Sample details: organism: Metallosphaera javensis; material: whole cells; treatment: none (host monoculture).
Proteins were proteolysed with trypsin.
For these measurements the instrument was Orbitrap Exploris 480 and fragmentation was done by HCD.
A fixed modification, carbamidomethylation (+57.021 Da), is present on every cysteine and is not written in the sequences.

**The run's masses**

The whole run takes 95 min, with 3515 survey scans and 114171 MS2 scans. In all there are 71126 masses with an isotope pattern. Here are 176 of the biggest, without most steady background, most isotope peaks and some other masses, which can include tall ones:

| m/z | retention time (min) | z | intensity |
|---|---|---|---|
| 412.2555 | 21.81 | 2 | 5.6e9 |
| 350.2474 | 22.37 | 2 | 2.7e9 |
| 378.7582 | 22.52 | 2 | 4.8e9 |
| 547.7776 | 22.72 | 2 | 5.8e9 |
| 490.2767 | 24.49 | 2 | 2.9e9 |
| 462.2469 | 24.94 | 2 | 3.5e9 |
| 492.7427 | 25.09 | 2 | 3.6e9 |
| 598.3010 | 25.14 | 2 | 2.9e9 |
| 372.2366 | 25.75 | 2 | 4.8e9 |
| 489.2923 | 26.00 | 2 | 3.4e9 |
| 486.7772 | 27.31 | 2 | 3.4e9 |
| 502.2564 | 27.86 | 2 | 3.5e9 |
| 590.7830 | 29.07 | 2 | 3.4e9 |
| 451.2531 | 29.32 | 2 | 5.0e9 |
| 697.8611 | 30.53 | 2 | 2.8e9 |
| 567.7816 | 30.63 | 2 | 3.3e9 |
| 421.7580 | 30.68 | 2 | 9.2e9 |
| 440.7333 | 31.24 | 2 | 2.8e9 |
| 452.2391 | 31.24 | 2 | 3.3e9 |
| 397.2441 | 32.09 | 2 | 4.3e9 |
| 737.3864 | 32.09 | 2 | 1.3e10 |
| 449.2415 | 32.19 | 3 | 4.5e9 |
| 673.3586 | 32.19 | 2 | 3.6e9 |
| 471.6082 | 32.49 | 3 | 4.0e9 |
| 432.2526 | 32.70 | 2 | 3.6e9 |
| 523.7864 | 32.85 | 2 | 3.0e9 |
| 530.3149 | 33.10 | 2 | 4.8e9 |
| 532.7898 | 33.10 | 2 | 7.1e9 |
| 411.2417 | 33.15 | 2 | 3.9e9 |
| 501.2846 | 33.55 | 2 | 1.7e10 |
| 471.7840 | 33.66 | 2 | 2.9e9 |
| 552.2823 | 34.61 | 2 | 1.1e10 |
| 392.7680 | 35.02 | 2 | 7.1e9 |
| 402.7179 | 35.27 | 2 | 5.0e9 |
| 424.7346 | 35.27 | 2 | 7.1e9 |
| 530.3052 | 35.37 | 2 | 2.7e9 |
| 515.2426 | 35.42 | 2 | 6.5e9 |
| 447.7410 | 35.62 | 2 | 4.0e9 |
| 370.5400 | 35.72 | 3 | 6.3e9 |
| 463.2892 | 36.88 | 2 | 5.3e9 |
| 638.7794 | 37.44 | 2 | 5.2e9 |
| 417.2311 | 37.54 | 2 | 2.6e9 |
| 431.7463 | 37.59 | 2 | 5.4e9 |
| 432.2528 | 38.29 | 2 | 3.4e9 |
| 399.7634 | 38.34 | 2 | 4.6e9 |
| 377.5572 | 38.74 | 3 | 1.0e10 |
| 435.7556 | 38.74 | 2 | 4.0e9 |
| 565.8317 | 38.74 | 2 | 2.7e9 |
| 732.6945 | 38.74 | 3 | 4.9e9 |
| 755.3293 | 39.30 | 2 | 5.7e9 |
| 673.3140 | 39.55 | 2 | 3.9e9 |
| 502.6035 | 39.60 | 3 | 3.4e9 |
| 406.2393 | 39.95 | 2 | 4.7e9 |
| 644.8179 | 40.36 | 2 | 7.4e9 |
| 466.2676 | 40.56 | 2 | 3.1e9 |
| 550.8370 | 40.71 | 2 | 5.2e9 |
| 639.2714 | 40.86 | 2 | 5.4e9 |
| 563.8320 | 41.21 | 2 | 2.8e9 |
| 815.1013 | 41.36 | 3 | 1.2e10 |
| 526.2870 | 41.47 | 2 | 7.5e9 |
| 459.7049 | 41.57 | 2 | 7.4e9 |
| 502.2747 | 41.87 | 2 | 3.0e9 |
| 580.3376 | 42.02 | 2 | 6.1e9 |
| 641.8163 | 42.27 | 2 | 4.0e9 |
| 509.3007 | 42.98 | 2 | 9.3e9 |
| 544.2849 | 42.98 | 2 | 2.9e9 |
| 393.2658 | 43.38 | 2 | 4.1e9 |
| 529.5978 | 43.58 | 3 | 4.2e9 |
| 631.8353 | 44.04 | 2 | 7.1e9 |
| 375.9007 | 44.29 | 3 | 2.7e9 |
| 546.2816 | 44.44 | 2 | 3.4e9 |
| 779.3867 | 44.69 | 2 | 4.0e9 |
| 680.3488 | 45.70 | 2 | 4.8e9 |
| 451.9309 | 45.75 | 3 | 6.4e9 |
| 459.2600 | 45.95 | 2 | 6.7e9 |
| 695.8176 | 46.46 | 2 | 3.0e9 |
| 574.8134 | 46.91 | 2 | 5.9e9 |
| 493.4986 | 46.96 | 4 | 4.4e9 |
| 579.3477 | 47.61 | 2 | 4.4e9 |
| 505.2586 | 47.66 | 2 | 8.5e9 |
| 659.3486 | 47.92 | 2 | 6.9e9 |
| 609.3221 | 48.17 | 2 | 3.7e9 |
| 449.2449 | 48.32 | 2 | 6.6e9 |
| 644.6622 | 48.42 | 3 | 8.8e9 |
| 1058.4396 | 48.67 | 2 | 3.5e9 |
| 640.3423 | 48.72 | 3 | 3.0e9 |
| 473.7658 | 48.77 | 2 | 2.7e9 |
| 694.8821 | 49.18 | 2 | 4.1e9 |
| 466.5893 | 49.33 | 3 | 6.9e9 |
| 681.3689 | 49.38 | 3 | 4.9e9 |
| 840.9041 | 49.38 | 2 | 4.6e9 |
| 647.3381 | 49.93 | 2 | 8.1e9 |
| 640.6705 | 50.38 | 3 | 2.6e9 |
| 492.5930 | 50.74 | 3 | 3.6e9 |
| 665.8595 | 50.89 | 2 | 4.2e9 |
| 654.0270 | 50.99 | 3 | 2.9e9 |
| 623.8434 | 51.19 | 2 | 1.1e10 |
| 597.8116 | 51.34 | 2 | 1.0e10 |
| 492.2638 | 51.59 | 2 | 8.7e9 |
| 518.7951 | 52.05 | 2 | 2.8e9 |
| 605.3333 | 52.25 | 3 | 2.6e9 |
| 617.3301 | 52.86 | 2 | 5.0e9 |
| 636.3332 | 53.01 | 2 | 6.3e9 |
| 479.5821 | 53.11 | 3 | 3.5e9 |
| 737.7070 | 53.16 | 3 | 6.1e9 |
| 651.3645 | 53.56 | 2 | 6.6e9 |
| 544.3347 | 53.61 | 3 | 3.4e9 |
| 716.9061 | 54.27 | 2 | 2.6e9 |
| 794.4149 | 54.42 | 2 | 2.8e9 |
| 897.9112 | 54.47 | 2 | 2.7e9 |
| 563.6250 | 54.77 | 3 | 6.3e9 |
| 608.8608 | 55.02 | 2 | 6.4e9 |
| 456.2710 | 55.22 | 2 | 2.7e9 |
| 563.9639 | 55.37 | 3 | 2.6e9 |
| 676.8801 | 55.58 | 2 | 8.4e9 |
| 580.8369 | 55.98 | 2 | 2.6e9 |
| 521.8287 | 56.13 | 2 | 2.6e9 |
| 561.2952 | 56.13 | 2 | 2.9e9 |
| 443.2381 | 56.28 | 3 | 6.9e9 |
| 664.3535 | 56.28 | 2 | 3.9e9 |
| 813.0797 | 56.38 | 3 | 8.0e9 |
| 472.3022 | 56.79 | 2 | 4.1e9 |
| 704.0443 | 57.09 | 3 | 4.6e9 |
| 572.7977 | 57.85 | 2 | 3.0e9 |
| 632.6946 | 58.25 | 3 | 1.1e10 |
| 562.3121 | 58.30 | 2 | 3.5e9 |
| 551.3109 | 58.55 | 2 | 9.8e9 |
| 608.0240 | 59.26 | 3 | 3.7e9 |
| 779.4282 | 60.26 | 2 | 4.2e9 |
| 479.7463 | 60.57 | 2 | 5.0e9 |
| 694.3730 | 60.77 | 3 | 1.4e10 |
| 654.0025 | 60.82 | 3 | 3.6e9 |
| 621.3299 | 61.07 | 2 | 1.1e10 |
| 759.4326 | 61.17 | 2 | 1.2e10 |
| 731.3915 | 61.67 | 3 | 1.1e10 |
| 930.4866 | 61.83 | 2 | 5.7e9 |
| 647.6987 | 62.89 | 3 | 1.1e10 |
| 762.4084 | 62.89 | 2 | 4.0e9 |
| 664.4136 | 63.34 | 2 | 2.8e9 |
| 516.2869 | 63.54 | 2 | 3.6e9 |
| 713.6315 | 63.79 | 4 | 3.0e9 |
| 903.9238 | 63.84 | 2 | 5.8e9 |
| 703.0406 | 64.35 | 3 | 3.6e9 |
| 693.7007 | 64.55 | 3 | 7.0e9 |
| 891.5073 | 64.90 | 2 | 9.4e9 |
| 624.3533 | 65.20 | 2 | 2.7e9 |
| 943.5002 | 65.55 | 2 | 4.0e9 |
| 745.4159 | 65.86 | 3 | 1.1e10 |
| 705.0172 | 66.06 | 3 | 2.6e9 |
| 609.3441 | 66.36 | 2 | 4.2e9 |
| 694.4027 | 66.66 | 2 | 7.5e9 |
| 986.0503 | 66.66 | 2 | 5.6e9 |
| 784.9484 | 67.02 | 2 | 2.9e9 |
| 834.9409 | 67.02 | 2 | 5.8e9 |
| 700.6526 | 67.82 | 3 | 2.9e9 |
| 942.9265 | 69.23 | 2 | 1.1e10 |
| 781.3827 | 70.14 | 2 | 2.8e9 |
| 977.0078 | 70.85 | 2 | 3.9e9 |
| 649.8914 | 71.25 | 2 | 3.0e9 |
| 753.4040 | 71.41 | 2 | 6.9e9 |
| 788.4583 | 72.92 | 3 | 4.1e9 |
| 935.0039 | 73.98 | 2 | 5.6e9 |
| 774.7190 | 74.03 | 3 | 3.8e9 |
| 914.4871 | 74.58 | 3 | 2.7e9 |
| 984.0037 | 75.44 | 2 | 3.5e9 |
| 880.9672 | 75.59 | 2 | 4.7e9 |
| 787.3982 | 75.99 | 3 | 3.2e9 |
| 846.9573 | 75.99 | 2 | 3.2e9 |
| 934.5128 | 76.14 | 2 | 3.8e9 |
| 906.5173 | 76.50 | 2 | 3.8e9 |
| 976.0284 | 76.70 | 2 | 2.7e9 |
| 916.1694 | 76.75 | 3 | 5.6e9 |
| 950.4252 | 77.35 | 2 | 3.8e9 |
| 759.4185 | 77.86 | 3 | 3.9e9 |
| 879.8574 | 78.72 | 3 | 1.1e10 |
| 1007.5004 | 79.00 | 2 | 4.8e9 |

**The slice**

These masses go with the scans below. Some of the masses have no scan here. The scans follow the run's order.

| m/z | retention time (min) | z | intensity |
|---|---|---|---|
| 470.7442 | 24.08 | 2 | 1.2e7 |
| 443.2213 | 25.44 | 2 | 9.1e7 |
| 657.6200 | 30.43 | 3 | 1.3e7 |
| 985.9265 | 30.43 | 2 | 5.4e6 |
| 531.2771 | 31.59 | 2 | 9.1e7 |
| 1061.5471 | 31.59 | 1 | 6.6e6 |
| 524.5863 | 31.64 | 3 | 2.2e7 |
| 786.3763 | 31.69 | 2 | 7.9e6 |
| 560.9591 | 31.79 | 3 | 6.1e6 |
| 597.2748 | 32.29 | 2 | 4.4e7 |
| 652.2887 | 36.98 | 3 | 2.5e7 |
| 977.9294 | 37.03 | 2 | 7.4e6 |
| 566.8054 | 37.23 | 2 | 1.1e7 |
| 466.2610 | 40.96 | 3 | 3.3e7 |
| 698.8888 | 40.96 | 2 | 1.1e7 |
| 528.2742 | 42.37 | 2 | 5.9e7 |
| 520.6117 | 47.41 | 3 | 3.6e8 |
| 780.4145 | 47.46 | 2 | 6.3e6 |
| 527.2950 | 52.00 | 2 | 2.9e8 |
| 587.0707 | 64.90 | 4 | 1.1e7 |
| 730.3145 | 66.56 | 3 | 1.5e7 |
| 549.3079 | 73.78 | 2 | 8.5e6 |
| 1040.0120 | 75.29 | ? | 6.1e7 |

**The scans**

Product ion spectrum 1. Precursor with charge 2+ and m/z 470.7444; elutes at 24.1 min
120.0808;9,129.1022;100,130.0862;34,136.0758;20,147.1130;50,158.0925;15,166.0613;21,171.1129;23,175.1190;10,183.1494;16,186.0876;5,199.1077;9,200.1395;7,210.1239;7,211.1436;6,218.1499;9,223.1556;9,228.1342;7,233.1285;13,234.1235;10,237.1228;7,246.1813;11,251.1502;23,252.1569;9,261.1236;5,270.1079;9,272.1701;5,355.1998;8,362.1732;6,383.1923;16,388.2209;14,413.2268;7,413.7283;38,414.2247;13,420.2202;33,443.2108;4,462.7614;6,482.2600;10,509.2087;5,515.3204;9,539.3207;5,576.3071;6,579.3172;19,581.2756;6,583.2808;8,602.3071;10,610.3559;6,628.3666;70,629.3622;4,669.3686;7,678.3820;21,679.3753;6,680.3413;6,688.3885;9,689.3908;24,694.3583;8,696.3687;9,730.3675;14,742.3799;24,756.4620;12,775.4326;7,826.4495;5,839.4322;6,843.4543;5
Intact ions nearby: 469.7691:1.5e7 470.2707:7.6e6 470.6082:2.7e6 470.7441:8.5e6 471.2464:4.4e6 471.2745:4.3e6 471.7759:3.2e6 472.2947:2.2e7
Matched peaks: 147.11 y1 +K; 218.15 y2 +A; 579.32 y5 +TM[Oxidation]I; 742.38 y6 +Y; 839.43 y7 +P; 420.22 y7 2+; 199.11 b2 +TP; 362.17 b3 +Y; 129.10 y1-H2O; 130.09 y1-NH3; 200.14 y2-H2O; 515.32 y5-CH4SO; 678.38 y6-CH4SO; 775.43 y7-CH4SO; 388.22 y7-CH4SO 2+; 171.11 a2; 509.21 int. PYTM[Oxidation]; 136.08 immonium Y
Candidate: TPYTM[Oxidation]IAK, probability 0.99

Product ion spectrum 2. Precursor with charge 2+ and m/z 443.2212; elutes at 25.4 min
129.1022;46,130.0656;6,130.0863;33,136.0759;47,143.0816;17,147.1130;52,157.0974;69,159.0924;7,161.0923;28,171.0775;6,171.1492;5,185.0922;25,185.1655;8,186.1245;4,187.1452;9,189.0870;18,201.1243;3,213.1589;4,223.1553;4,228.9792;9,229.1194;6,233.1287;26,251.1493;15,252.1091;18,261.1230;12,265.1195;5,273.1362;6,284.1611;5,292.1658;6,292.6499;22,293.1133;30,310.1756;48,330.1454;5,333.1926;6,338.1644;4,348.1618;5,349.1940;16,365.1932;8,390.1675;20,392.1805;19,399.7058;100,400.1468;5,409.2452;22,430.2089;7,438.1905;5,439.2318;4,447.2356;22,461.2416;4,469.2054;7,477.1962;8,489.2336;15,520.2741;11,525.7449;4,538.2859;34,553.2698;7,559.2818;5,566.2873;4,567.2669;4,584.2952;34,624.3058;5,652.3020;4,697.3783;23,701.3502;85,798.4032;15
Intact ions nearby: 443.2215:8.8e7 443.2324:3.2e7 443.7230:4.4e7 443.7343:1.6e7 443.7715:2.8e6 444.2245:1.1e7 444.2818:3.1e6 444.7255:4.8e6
Matched peaks: 147.11 y1 +K; 310.18 y2 +Y; 409.25 y3 +V; 538.29 y4 +E; 701.35 y5 +Y; 798.40 y6 +P; 399.71 y6 2+; 185.09 b2 +SP; 477.20 b4 +YE; 129.10 y1-H2O; 130.09 y1-NH3; 292.17 y2-H2O; 520.27 y4-H2O; 330.15 b3-H2O; 157.10 a2; 201.12 int. EV-CO; 229.12 int. EV; 233.13 int. PY-CO; 261.12 int. PY; 265.12 int. YE-CO; 293.11 int. YE; 390.17 int. PYE; 392.18 int. YEV; 489.23 int. PYEV; 652.30 int. PYEVY; 136.08 immonium Y
Candidate: SPYEVYK, probability 0.99

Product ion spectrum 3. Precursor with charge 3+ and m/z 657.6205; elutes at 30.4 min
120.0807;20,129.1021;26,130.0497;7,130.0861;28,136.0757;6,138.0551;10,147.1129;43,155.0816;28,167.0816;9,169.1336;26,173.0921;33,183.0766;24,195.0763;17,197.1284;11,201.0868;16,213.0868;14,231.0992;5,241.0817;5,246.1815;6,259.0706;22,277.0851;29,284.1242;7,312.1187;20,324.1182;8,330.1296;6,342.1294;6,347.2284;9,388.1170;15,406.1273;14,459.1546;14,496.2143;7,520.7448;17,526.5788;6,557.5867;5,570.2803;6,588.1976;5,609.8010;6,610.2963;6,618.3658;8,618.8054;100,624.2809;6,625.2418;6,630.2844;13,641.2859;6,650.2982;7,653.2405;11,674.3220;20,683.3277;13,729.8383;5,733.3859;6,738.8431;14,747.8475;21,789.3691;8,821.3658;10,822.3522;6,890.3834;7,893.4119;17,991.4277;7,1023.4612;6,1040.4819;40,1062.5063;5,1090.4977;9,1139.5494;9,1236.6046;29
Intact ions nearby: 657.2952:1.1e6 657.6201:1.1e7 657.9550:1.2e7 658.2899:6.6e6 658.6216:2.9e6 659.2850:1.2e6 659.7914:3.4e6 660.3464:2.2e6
Matched peaks: 147.11 y1 +K; 246.18 y2 +V; 347.23 y3 +T; 733.39 y6 +DRD; 893.41 y7 +C; 1040.48 y8 +F; 520.74 y8 2+; 1139.55 y9 +V; 570.28 y9 2+; 1236.60 y10 +P; 618.81 y10 2+; 683.33 y11 2+ +E; 747.85 y12 2+ +E; 821.37 y13 2+ +M[Oxidation]; 201.09 b2 +EA; 330.13 b3 +E; 129.10 y1-H2O; 130.09 y1-NH3; 1023.46 y8-NH3; 609.80 y10-H2O 2+; 610.30 y10-NH3 2+; 674.32 y11-H2O 2+; 738.84 y12-H2O 2+; 789.37 y13-CH4SO 2+; 183.08 b2-H2O; 312.12 b3-H2O; 459.15 b4-H2O; 588.20 b5-H2O; 173.09 a2; 169.13 int. PV-CO; 197.13 int. PV; 277.09 int. EM[Oxidation]; 388.12 int. EM[Oxidation]E-H2O; 406.13 int. EM[Oxidation]E; 120.08 immonium F
Candidate: EAEM[Oxidation]EEPVFCDRDTVK, probability 0.99

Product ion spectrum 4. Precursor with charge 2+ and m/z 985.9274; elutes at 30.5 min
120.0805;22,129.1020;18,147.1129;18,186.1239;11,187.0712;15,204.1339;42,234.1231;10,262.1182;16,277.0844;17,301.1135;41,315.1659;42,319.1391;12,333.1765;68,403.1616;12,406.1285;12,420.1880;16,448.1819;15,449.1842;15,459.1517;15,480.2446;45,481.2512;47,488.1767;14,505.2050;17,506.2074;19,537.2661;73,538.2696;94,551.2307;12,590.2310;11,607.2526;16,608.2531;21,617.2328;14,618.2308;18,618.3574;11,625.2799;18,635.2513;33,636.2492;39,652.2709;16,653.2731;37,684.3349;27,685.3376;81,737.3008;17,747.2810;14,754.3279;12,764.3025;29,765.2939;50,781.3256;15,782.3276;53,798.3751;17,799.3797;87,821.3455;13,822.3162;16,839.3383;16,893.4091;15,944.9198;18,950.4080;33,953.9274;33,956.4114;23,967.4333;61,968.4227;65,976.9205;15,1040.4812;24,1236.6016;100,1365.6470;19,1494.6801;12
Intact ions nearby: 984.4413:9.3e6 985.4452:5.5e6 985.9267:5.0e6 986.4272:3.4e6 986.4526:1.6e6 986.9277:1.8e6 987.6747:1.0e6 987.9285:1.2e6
The same neutral mass as scan 3, at another charge and at about the same time. The peaks in common include that scan's y1, y7, y8 and y10.
Matched peaks: 147.11 y1 +K; 618.36 y5; 893.41 y7 +CD; 1040.48 y8 +F; 1236.60 y10 +PV; 1365.65 y11 +E; 1494.68 y12 +E; 129.10 y1-H2O; 459.15 b4-H2O; 953.93 parent-CH4SO 2+; 976.92 parent-H2O 2+; 120.08 immonium F
Candidate: EAEM[Oxidation]EEPVFCDRDTVK, probability 0.90

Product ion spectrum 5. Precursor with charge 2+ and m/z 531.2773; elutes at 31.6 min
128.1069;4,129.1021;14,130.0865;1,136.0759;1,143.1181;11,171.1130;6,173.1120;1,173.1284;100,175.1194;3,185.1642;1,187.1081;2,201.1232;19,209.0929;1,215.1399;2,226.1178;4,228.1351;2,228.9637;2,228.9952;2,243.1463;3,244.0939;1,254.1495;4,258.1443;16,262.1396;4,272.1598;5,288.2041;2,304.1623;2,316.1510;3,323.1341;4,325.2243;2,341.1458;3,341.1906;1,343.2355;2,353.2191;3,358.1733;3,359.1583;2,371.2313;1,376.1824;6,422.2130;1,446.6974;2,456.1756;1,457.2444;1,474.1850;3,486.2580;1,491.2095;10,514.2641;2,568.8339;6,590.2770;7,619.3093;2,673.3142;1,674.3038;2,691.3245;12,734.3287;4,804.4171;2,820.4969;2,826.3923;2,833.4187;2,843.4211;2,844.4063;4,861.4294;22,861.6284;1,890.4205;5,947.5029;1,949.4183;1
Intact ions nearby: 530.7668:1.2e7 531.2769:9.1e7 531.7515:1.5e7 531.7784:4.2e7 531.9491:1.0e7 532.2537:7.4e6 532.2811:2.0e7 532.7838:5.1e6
Matched peaks: 262.14 y2 +KD; 376.18 y3 +N; 491.21 y4 +D; 590.28 y5 +V; 691.32 y6 +T; 861.43 y8 +GL; 201.12 b2 +SI; 258.14 b3 +G; 371.23 b4 +L; 358.17 y3-H2O; 359.16 y3-NH3; 474.19 y4-NH3; 673.31 y6-H2O; 674.30 y6-NH3; 843.42 y8-H2O; 844.41 y8-NH3; 422.21 y8-H2O 2+; 353.22 b4-H2O; 173.13 a2; 343.24 a4; 143.12 int. IG-CO; 171.11 int. IG; 215.14 int. LT; 243.15 int. NK; 254.15 int. GLT-H2O; 272.16 int. GLT; 316.15 int. TVD
Candidate: SIGLTVDNKD, probability 0.99

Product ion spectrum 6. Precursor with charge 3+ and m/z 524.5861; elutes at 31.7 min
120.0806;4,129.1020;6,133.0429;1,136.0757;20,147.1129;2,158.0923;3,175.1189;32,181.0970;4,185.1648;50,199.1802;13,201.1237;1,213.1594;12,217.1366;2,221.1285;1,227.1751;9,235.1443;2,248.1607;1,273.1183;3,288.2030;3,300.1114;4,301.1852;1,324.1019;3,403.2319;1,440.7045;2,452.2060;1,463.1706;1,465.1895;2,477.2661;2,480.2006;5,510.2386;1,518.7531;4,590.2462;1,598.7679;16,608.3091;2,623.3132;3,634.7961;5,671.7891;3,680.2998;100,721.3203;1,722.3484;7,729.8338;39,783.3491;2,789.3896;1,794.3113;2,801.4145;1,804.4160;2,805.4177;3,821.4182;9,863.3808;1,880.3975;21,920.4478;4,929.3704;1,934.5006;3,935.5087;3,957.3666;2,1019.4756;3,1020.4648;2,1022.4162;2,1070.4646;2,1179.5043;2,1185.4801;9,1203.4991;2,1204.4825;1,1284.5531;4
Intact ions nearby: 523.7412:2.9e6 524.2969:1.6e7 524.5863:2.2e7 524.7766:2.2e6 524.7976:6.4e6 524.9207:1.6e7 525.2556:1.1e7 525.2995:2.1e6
Matched peaks: 175.12 y1 +R; 403.23 y3 +LD; 623.31 y5 +GY; 783.35 y6 +C; 880.40 y7 +P; 440.70 y7 2+; 518.75 y8 2+ +R; 598.77 y9 2+ +C; 680.30 y10 2+ +Y; 729.83 y11 2+ +V; 213.16 b2 +IV; 158.09 y1-NH3; 273.12 y2-NH3; 1019.48 y8-NH3; 510.24 y8-NH3 2+; 1179.50 y9-NH3; 671.79 y10-NH3 2+; 721.32 y11-NH3 2+; 185.16 a2; 324.10 int. YC; 480.20 int. YCR; 133.04 immonium C(cam); 136.08 immonium Y
Candidate: IVYCRPCGYLDR, probability 0.99

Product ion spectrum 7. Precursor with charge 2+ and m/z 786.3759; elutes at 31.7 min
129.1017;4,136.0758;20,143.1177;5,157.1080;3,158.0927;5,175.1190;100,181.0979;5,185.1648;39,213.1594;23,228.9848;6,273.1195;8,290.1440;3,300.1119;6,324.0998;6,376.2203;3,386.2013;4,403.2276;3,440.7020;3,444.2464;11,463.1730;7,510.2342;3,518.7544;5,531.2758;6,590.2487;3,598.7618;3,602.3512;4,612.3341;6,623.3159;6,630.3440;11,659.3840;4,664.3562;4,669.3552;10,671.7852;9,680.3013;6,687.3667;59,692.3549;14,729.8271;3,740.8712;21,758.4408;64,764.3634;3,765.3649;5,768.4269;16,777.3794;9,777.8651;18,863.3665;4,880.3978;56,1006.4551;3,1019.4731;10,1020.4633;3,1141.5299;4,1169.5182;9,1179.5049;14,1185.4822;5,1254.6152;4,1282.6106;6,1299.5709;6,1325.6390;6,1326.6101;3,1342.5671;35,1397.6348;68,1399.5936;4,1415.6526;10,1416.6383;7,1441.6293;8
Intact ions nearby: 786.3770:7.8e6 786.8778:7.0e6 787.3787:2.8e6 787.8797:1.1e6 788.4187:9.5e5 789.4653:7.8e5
The same neutral mass as scan 6, in a different charge state and at about the same time. The peaks in common include that scan's y3, y5, y7, y7 2+, y8 2+, y9 2+, y10 2+ and y11 2+.
Matched peaks: 175.12 y1 +R; 290.14 y2 +D; 403.23 y3 +L; 623.32 y5 +GY; 880.40 y7 +PC; 440.70 y7 2+; 518.75 y8 2+ +R; 598.76 y9 2+ +C; 680.30 y10 2+ +Y; 729.83 y11 2+ +V; 213.16 b2 +IV; 376.22 b3 +Y; 692.35 b5 +CR; 1006.46 b8 +PCG; 1169.52 b9 +Y; 1282.61 b10 +L; 1397.63 b11 +D; 157.11 y1-H2O; 158.09 y1-NH3; 273.12 y2-NH3; 386.20 y3-NH3; 863.37 y7-NH3; 1019.47 y8-NH3; 510.23 y8-NH3 2+; 1179.50 y9-NH3; 590.25 y9-NH3 2+; 1342.57 y10-NH3; 671.79 y10-NH3 2+; 1441.63 y11-NH3; 185.16 a2; 664.36 a5; 1141.53 a9; 1254.62 a10; 777.38 parent-H2O 2+; 777.87 parent-NH3 2+; 324.10 int. YC; 136.08 immonium Y
Candidate: IVYCRPCGYLDR, probability 0.99

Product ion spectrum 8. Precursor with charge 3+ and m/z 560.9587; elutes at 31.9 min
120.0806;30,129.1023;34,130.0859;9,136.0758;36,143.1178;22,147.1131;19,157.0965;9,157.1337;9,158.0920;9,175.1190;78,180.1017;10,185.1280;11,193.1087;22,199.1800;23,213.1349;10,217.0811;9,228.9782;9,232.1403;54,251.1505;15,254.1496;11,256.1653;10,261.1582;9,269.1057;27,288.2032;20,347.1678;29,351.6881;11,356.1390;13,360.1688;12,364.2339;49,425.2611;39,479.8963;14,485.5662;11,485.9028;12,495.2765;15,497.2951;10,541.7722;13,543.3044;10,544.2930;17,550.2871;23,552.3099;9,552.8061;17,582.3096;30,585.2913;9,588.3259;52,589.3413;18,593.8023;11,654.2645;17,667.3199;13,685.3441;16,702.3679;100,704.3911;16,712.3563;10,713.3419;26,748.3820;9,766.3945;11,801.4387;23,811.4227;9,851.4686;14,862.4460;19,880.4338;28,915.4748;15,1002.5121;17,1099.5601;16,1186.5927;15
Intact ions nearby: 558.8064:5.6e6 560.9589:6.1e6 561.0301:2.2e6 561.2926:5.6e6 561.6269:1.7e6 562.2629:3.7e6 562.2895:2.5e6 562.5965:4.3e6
Matched peaks: none
Candidate: none found

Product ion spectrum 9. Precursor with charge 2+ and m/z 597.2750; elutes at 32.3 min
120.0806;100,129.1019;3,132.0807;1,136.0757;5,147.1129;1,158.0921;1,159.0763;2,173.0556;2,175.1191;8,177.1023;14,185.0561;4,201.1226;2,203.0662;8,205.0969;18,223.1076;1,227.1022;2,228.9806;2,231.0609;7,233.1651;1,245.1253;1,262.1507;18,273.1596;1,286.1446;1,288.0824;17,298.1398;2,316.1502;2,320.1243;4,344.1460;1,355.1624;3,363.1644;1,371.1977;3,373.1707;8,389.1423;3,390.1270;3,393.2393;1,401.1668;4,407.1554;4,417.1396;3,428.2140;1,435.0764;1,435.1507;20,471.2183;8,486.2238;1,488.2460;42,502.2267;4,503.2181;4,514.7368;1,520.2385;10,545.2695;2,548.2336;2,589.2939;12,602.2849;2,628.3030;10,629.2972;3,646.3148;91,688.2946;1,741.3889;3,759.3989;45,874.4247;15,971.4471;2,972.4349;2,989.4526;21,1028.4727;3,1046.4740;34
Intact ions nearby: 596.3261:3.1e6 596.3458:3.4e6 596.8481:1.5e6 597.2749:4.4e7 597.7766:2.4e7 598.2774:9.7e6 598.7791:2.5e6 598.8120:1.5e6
Matched peaks: 175.12 y1 +R; 262.15 y2 +S; 488.25 y4 +PE; 589.29 y5 +T; 646.31 y6 +G; 759.40 y7 +I; 874.42 y8 +D; 989.45 y9 +D; 1046.47 y10 +G; 205.10 b2 +FG; 320.12 b3 +D; 435.15 b4 +D; 548.23 b5 +I; 158.09 y1-NH3; 245.13 y2-NH3; 471.22 y4-NH3; 286.14 y5-H2O 2+; 628.30 y6-H2O; 741.39 y7-H2O; 371.20 y7-H2O 2+; 971.45 y9-H2O; 972.43 y9-NH3; 486.22 y9-H2O 2+; 1028.47 y10-H2O; 514.74 y10-H2O 2+; 417.14 b4-H2O; 688.29 b7-H2O; 177.10 a2; 407.16 a4; 520.24 a5; 159.08 int. GT; 173.06 int. GD; 203.07 int. DD-CO; 227.10 int. PE; 231.06 int. DD; 288.08 int. GDD; 344.15 int. DDI; 401.17 int. GDDI; 120.08 immonium F
Candidate: FGDDIGTPESR, probability 0.99

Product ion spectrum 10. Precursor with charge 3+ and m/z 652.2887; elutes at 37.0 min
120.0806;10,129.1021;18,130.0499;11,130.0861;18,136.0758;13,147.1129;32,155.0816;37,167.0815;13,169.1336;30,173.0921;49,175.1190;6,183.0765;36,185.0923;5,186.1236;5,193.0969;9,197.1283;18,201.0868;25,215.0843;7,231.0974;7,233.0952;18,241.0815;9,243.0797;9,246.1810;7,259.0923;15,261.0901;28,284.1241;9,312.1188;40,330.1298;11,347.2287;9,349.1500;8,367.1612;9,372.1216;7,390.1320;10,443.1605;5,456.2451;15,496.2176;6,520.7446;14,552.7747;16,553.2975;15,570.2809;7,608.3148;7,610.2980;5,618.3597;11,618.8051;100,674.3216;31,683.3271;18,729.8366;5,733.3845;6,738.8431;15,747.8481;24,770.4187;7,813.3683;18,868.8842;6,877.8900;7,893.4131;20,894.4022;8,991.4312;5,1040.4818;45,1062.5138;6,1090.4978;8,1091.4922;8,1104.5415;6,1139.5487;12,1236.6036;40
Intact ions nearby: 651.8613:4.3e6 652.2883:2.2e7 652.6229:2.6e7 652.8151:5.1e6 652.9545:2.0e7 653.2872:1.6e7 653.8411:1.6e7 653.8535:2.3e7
Relative to scan 3, the neutral mass is about 16.00 Da lighter. Shared peaks include scan 3's y8, y8 2+, y9, y9 2+, y10, y10 2+, y11 2+ and y12 2+. Shifted by that mass, divided by the ion's charge: that scan's y13 2+ to 813.37.
Matched peaks: 147.11 y1 +K; 246.18 y2 +V; 347.23 y3 +T; 618.36 y5 +RD; 733.38 y6 +D; 893.41 y7 +C; 1040.48 y8 +F; 520.74 y8 2+; 1139.55 y9 +V; 570.28 y9 2+; 1236.60 y10 +P; 618.81 y10 2+; 683.33 y11 2+ +E; 747.85 y12 2+ +E; 813.37 y13 2+ +M; 877.89 y14 2+ +E; 201.09 b2 +EA; 330.13 b3 +E; 129.10 y1-H2O; 130.09 y1-NH3; 610.30 y10-NH3 2+; 674.32 y11-H2O 2+; 738.84 y12-H2O 2+; 868.88 y14-H2O 2+; 183.08 b2-H2O; 312.12 b3-H2O; 443.16 b4-H2O; 173.09 a2; 169.13 int. PV-CO; 197.13 int. PV; 231.10 int. EE-CO; 233.10 int. EM-CO; 241.08 int. EE-H2O; 243.08 int. EM-H2O; 259.09 int. EE; 261.09 int. EM; 372.12 int. EME-H2O; 390.13 int. EME; 120.08 immonium F
Candidate: EAEMEEPVFCDRDTVK, probability 0.99

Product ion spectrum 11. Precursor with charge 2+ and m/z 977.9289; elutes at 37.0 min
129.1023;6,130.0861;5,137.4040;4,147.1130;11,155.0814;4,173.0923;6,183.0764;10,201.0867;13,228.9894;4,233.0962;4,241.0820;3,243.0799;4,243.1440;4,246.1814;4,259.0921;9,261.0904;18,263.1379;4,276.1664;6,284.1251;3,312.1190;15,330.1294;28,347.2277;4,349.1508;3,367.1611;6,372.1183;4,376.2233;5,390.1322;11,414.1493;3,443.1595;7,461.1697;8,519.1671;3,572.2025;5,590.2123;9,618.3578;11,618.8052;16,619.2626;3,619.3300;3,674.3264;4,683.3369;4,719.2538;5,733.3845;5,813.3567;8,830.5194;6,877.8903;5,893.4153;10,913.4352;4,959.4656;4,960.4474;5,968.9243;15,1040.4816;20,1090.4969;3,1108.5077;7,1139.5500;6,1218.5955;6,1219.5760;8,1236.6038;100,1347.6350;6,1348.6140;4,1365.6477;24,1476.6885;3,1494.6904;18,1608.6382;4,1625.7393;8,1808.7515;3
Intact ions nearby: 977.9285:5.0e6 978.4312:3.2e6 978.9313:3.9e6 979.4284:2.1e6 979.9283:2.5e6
The same neutral mass as scan 10, in a different charge state and at about the same time. Recurring here: that scan's y5, y6, y7, y8, y9, y10, y10 2+ and y14 2+.
Matched peaks: 147.11 y1 +K; 246.18 y2 +V; 347.23 y3 +T; 618.36 y5 +RD; 733.38 y6 +D; 893.42 y7 +C; 1040.48 y8 +F; 1139.55 y9 +V; 1236.60 y10 +P; 618.81 y10 2+; 1365.65 y11 +E; 1494.69 y12 +E; 1625.74 y13 +M; 877.89 y14 2+ +E; 201.09 b2 +EA; 330.13 b3 +E; 461.17 b4 +M; 590.21 b5 +E; 719.25 b6 +E; 1608.64 b13; 1808.75 b15 +TV; 129.10 y1-H2O; 130.09 y1-NH3; 1218.60 y10-H2O; 1219.58 y10-NH3; 1347.64 y11-H2O; 1348.61 y11-NH3; 674.33 y11-H2O 2+; 1476.69 y12-H2O; 183.08 b2-H2O; 312.12 b3-H2O; 443.16 b4-H2O; 572.20 b5-H2O; 173.09 a2; 968.92 parent-H2O 2+; 233.10 int. EM-CO; 241.08 int. EE-H2O; 243.08 int. EM-H2O; 259.09 int. EE; 261.09 int. EM; 390.13 int. EME
Candidate: EAEMEEPVFCDRDTVK, probability 0.99

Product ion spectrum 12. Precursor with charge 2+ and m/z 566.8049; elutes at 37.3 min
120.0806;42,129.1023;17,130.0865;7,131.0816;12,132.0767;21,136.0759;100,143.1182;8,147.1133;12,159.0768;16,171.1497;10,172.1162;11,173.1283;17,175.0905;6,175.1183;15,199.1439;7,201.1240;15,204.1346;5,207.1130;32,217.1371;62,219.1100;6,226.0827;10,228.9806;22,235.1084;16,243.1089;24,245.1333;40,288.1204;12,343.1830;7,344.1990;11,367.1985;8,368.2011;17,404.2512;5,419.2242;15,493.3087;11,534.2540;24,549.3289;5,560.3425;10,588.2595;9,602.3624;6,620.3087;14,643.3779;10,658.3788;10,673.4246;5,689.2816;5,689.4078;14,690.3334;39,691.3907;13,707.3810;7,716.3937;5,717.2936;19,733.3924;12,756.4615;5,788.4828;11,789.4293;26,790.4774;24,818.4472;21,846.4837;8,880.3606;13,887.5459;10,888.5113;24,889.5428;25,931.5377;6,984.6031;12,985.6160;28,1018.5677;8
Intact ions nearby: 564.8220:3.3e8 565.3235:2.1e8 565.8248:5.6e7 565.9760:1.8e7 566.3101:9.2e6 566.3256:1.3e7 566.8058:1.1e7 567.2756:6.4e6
Matched peaks: 147.11 y1 +K; 419.22 y5; 534.25 y6 +D; 690.33 y8 +GV; 245.13 b2 +MI; 344.20 b3 +V; 129.10 y1-H2O; 130.09 y1-NH3; 217.14 a2
Candidate: MIVVGVDGGGTK, probability 0.90

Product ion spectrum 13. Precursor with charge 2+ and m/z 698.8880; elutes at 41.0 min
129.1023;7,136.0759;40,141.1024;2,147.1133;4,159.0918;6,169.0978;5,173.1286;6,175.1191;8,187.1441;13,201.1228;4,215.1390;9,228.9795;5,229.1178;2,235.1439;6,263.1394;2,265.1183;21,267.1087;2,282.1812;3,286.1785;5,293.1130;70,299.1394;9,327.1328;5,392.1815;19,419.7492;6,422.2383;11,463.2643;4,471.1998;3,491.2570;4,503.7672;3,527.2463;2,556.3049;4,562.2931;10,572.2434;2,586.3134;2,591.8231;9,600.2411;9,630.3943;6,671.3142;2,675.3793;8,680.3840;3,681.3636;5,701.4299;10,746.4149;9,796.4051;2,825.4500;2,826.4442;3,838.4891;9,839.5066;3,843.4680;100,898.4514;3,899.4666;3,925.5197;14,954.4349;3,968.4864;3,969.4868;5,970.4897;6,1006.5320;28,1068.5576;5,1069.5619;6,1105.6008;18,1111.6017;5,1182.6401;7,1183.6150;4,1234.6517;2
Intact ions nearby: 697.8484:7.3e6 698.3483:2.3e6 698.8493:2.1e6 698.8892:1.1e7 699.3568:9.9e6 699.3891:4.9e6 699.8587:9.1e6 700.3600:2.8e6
Matched peaks: 175.12 y1 +R; 630.39 y6; 701.43 y7 +A; 838.49 y8 +H; 419.75 y8 2+; 925.52 y9 +S; 463.26 y9 2+; 1111.60 y10 +W; 556.30 y10 2+; 1182.64 y11 +A; 591.82 y11 2+; 215.14 b2 +TI; 286.18 b3 +A; 187.14 a2; 159.09 immonium W
Candidate: TIAWSHASLAAIR, probability 0.99

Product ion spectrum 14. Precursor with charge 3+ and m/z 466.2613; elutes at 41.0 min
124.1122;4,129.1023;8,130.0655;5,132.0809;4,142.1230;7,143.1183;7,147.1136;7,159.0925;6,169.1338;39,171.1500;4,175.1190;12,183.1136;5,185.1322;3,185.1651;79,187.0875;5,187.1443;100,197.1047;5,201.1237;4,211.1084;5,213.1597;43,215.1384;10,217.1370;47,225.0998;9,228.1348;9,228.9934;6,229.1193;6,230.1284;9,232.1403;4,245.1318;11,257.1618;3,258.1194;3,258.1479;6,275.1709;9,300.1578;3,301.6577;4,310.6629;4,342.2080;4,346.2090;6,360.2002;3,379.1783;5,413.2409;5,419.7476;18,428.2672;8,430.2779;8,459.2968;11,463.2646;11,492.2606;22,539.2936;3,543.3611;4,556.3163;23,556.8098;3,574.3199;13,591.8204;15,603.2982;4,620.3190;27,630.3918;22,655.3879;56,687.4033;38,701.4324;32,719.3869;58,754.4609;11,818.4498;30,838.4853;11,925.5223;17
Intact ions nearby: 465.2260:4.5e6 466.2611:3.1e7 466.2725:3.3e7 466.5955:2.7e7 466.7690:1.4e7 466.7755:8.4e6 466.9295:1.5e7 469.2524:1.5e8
The same neutral mass as scan 13, at another charge and at about the same time. Recurring here: that scan's y1, y6, y7, y8, y8 2+, y9, y9 2+ and y11 2+.
Matched peaks: 175.12 y1 +R; 430.28 y4 +AAI; 543.36 y5 +L; 630.39 y6 +S; 701.43 y7 +A; 838.49 y8 +H; 419.75 y8 2+; 925.52 y9 +S; 463.26 y9 2+; 591.82 y11 2+ +AW; 215.14 b2 +TI; 187.14 a2; 159.09 immonium W
Candidate: TIAWSHASLAAIR, probability 0.99

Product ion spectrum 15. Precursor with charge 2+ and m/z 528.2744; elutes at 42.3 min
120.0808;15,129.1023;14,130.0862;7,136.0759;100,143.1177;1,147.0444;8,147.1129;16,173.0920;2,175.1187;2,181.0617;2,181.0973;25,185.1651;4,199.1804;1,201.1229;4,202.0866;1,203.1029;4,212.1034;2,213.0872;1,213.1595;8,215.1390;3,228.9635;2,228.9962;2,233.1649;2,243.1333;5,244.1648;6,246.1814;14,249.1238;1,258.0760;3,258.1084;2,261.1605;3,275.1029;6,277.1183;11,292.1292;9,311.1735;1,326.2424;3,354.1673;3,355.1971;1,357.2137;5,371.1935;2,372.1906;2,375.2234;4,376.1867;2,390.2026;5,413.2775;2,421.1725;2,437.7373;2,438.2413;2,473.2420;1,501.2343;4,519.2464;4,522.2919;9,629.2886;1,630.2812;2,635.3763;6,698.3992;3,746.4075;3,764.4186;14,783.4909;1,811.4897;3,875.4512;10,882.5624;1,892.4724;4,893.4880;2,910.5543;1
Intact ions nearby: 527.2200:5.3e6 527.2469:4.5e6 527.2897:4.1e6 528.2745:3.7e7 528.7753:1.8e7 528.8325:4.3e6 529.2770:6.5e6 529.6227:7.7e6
Matched peaks: 147.11 y1 +K; 246.18 y2 +V; 375.22 y3 +E; 522.29 y4 +F; 635.38 y5 +L; 764.42 y6 +E; 892.47 y7 +Q; 292.13 b2 +YQ; 421.17 b3 +E; 129.10 y1-H2O; 130.09 y1-NH3; 357.21 y3-H2O; 746.41 y6-H2O; 875.45 y7-NH3; 437.74 y7-H2O 2+; 275.10 b2-NH3; 215.14 int. EL-CO; 233.16 int. LF-CO; 243.13 int. EL; 249.12 int. FE-CO; 258.11 int. QE; 261.16 int. LF; 277.12 int. FE; 371.19 int. QEL; 372.19 int. ELF-H2O; 376.19 int. FEV; 390.20 int. ELF; 519.25 int. ELFE; 120.08 immonium F; 136.08 immonium Y
Candidate: YQELFEVK, probability 0.99

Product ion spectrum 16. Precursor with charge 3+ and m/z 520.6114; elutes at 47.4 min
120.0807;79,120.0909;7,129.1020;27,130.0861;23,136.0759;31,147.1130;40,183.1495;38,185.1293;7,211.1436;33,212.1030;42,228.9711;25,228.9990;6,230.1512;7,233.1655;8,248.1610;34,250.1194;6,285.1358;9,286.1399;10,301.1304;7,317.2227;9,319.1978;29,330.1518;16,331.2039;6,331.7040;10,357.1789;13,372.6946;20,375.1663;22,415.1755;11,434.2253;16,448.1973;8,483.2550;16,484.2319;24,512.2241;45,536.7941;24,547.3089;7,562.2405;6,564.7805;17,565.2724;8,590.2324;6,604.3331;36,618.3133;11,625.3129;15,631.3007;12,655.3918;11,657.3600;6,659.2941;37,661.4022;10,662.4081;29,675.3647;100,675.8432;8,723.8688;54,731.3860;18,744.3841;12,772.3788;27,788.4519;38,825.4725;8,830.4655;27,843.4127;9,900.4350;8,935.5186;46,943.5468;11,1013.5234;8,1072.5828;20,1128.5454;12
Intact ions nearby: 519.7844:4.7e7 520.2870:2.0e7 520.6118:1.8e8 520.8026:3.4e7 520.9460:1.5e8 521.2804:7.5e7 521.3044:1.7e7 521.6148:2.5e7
Matched peaks: 147.11 y1 +K; 248.16 y2 +T; 319.20 y3 +A; 434.23 y4 +D; 547.31 y5 +L; 604.33 y6 +G; 675.36 y7 +A; 788.45 y8 +I; 935.52 y9 +F; 1072.58 y10 +H; 536.79 y10 2+; 723.87 y13 2+ +PNY; 211.14 b2 +IP; 625.31 b5 +NYH; 772.38 b6 +F; 1013.52 b9 +IAG; 129.10 y1-H2O; 130.09 y1-NH3; 230.15 y2-H2O; 657.36 y7-H2O; 183.15 a2; 744.38 a6; 185.13 int. IA; 212.10 int. PN; 285.14 int. HF; 286.14 int. GLD; 301.13 int. YH; 357.18 int. AGLD; 375.17 int. PNY; 415.18 int. NYH; 448.20 int. YHF; 512.22 int. PNYH; 562.24 int. NYHF; 659.29 int. PNYHF; 120.08 immonium F; 136.08 immonium Y
Candidate: IPNYHFIAGLDATK, probability 0.99

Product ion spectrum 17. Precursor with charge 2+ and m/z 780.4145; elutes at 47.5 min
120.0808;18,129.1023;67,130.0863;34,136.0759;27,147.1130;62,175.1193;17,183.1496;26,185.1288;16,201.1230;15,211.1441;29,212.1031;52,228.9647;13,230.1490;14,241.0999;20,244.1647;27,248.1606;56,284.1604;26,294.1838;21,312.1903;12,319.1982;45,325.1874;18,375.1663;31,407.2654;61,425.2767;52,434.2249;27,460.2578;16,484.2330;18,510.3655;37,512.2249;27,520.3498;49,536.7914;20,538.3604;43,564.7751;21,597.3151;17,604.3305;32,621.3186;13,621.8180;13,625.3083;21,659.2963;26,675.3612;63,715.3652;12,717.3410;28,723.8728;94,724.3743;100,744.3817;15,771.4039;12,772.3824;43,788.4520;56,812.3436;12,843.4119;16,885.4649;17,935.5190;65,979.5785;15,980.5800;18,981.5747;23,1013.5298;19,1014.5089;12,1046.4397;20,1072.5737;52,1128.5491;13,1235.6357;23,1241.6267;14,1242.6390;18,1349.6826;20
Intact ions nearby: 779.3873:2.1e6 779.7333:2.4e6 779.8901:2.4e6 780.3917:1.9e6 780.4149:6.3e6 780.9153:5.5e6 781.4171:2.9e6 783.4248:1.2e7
Same neutral mass as scan 16, at another charge and at about the same time. The peaks in common include scan 16's y4, y6, y7, y8, y9, y10, y10 2+ and y13 2+.
Matched peaks: 147.11 y1 +K; 248.16 y2 +T; 319.20 y3 +A; 434.22 y4 +D; 604.33 y6 +GL; 675.36 y7 +A; 788.45 y8 +I; 935.52 y9 +F; 1072.57 y10 +H; 536.79 y10 2+; 1235.64 y11 +Y; 1349.68 y12 +N; 723.87 y13 2+ +P; 211.14 b2 +IP; 325.19 b3 +N; 625.31 b5 +YH; 772.38 b6 +F; 885.46 b7 +I; 1013.53 b9 +AG; 1241.63 b11 +LD; 621.32 b11 2+; 129.10 y1-H2O; 130.09 y1-NH3; 230.15 y2-H2O; 715.37 y13-NH3 2+; 183.15 a2; 597.32 a5; 744.38 a6; 771.40 parent-H2O 2+; 185.13 int. IA; 212.10 int. PN; 375.17 int. PNY; 512.22 int. PNYH; 659.30 int. PNYHF; 120.08 immonium F; 136.08 immonium Y; 621.82 b11 2+ 13C; 724.37 y13 2+ 13C; 1242.64 b11 13C
Candidate: IPNYHFIAGLDATK, probability 0.99

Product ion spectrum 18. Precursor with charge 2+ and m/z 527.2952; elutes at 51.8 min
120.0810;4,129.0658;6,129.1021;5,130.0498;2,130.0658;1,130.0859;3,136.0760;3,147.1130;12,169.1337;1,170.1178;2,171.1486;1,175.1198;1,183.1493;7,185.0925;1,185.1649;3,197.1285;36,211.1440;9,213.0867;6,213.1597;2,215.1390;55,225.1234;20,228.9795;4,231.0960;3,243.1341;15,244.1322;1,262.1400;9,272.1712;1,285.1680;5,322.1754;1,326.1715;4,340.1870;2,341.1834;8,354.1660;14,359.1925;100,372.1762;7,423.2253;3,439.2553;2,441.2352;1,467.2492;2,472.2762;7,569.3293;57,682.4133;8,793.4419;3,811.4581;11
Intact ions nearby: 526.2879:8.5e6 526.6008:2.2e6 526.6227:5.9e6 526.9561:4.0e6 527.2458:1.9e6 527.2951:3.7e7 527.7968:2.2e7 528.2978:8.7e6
Matched peaks: 147.11 y1 +K; 262.14 y2 +D; 359.19 y3 +P; 472.28 y4 +L; 569.33 y5 +P; 285.17 y5 2+; 682.41 y6 +I; 811.46 y7 +E; 243.13 b2 +EI; 372.18 b3 +E; 129.10 y1-H2O; 130.09 y1-NH3; 244.13 y2-H2O; 341.18 y3-H2O; 793.44 y7-H2O; 225.12 b2-H2O; 354.17 b3-H2O; 467.25 b4-H2O; 215.14 a2; 183.15 int. IP-CO; 185.09 int. PD-CO; 211.14 int. IP; 213.09 int. PD; 322.18 int. EIP-H2O; 326.17 int. LPD; 340.19 int. EIP; 423.23 int. PLPD
Candidate: EIEIPLPDK, probability 0.99

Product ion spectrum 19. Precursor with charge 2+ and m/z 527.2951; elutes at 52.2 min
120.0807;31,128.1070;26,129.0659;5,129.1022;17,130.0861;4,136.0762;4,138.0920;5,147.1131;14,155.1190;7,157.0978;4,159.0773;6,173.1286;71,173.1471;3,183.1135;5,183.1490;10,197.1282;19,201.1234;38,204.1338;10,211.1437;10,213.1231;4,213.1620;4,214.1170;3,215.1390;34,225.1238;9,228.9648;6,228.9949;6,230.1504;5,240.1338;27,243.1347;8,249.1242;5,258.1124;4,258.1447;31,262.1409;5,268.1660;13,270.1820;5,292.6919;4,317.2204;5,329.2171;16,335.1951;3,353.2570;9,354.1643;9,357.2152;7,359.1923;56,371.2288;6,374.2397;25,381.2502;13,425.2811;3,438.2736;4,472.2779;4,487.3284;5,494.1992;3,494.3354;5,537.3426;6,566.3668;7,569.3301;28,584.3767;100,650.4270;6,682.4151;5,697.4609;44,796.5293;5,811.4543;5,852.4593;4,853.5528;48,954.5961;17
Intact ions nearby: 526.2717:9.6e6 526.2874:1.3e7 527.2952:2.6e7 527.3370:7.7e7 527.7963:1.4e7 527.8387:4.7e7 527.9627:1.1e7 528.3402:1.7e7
Same precursor as scan 18 and at about the same time. Recurring here: that scan's b2, y1, y2, y3, y4, y5, y6 and y7.
Matched peaks: 147.11 y1 +K; 262.14 y2 +D; 359.19 y3 +P; 472.28 y4 +L; 569.33 y5 +P; 682.42 y6 +I; 811.45 y7 +E; 243.13 b2 +EI; 129.10 y1-H2O; 130.09 y1-NH3; 225.12 b2-H2O; 354.16 b3-H2O; 215.14 a2
Candidate: EIEIPLPDK, probability 0.99

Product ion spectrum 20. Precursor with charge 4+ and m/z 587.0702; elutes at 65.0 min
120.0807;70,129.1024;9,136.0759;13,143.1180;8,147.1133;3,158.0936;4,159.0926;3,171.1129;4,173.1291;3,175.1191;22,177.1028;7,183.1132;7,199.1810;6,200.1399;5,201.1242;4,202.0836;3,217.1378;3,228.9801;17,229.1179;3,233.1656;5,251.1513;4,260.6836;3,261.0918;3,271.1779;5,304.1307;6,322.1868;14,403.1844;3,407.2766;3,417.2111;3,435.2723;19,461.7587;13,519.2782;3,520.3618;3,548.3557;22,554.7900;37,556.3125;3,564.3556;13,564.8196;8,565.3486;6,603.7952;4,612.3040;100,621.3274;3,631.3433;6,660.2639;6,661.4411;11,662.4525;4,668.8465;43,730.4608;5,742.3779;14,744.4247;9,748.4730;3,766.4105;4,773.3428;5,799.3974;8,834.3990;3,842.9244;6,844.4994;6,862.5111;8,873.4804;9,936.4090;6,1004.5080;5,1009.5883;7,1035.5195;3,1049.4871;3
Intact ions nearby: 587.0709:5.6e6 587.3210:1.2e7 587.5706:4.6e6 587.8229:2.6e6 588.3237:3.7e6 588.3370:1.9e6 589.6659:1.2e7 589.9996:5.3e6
Matched peaks: 175.12 y1 +R; 564.36 y4 +YLL; 766.41 y6 +SD; 461.76 y7 2+ +R; 519.28 y8 2+ +D; 554.79 y9 2+ +A; 612.30 y10 2+ +D; 668.85 y11 2+ +I; 742.38 y12 2+ +F; 799.40 y13 2+ +N; 842.92 y14 2+ +S; 322.19 b3 +LAH; 435.27 b4 +L; 548.36 b5 +I; 661.44 b6 +I; 748.47 b7 +S; 862.51 b8 +N; 1009.59 b9 +F; 158.09 y1-NH3; 271.18 y2-NH3; 603.80 y10-NH3 2+; 834.40 y14-NH3 2+; 730.46 b7-H2O; 844.50 b8-H2O; 407.28 a4; 520.36 a5; 173.13 int. IS-CO; 183.11 int. IS-H2O; 201.12 int. IS; 202.08 int. SN; 229.12 int. ID; 251.15 int. HL; 120.08 immonium F; 136.08 immonium Y
Candidate: LAHLIISNFIDADRSDYLLR, probability 0.99

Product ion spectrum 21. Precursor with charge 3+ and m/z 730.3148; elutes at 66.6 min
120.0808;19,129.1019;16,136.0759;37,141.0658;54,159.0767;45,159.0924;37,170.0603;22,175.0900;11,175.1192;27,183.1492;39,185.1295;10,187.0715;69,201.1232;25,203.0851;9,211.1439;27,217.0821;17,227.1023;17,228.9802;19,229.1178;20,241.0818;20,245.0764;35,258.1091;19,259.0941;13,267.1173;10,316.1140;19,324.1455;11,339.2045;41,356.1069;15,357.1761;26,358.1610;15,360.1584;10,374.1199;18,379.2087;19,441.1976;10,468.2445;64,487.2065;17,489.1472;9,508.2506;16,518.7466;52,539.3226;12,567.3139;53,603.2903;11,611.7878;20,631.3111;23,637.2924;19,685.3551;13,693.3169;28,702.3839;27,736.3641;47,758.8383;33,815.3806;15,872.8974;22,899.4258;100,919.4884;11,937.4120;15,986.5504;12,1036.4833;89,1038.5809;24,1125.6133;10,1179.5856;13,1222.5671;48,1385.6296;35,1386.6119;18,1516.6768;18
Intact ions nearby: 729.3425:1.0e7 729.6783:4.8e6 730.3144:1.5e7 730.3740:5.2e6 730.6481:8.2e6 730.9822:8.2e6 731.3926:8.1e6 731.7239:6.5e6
Matched peaks: 175.12 y1 +R; 379.21 y3 +GF; 508.25 y4 +E; 637.29 y5 +E; 736.36 y6 +V; 899.43 y7 +Y; 1036.48 y8 +H; 518.75 y8 2+; 1222.57 y9 +W; 611.79 y9 2+; 1385.63 y10 +Y; 693.32 y10 2+; 1516.68 y11 +M; 758.84 y11 2+; 815.38 y12 2+ +I; 872.90 y13 2+ +D; 937.41 y14 2+ +E; 187.07 b2 +AD; 316.11 b3 +E; 159.08 a2; 201.12 int. DI-CO; 217.08 int. DE-CO; 229.12 int. DI; 241.08 int. EE-H2O; 245.08 int. DE; 259.09 int. EE; 324.15 int. WH; 356.11 int. DEE-H2O; 358.16 int. EDI; 360.16 int. DIM; 374.12 int. DEE; 487.21 int. YWH; 489.15 int. DEED; 120.08 immonium F; 136.08 immonium Y; 159.09 immonium W
Candidate: ADEEDIMYWHYVEEGFR, probability 0.99

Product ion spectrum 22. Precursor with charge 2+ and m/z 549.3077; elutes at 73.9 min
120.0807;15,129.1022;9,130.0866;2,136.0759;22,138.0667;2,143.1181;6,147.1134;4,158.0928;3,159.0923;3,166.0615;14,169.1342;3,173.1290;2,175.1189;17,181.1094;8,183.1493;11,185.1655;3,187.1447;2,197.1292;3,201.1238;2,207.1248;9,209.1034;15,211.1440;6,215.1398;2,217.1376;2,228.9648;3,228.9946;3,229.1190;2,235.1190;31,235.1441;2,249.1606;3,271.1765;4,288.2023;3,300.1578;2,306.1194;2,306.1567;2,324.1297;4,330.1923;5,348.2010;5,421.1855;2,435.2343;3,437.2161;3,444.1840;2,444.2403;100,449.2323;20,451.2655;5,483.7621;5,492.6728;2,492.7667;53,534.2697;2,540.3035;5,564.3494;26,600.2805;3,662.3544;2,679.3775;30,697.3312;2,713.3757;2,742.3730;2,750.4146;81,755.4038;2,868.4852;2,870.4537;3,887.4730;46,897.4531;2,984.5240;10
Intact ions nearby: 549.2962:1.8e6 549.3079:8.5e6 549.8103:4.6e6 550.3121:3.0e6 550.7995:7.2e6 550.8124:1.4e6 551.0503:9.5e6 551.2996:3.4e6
Matched peaks: 175.12 y1 +R; 288.20 y2 +L; 451.27 y3 +Y; 564.35 y4 +L; 679.38 y5 +D; 750.41 y6 +A; 887.47 y7 +H; 444.24 y7 2+; 984.52 y8 +P; 492.77 y8 2+; 211.14 b2 +IP; 348.20 b3 +H; 534.27 b5 +AD; 158.09 y1-NH3; 271.18 y2-NH3; 662.35 y5-NH3; 870.45 y7-NH3; 435.23 y7-H2O 2+; 483.76 y8-H2O 2+; 330.19 b3-H2O; 183.15 a2; 540.30 parent-H2O 2+; 181.11 int. HA-CO; 201.12 int. DL-CO; 207.12 int. PH-CO; 209.10 int. HA; 229.12 int. DL; 235.12 int. PH; 300.16 int. ADL; 306.16 int. PHA; 324.13 int. HAD; 421.19 int. PHAD; 437.22 int. HADL; 697.33 int. PHADLY; 136.08 immonium Y
Candidate: IPHADLYLR, probability 0.99

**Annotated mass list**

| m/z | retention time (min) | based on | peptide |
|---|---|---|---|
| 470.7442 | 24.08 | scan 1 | TPYTM[Oxidation]IAK |
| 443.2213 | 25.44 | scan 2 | SPYEVYK |
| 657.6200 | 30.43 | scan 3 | EAEM[Oxidation]EEPVFCDRDTVK |
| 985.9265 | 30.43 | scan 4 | EAEM[Oxidation]EEPVFCDRDTVK |
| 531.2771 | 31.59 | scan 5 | SIGLTVDNKD |
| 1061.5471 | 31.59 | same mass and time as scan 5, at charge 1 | SIGLTVDNKD |
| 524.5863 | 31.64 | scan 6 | IVYCRPCGYLDR |
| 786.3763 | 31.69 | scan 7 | IVYCRPCGYLDR |
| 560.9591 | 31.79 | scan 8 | unlabelled |
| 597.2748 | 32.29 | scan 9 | FGDDIGTPESR |
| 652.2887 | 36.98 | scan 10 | EAEMEEPVFCDRDTVK |
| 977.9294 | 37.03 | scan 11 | EAEMEEPVFCDRDTVK |
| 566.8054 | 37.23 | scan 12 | MIVVGVDGGGTK |
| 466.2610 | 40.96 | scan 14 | TIAWSHASLAAIR |
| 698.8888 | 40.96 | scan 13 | TIAWSHASLAAIR |
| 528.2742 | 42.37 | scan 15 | YQELFEVK |
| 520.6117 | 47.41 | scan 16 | IPNYHFIAGLDATK |
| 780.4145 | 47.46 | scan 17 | IPNYHFIAGLDATK |
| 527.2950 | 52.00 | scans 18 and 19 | EIEIPLPDK |
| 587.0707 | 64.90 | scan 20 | LAHLIISNFIDADRSDYLLR |
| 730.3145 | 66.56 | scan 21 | ADEEDIMYWHYVEEGFR |
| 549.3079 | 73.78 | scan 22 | IPHADLYLR |
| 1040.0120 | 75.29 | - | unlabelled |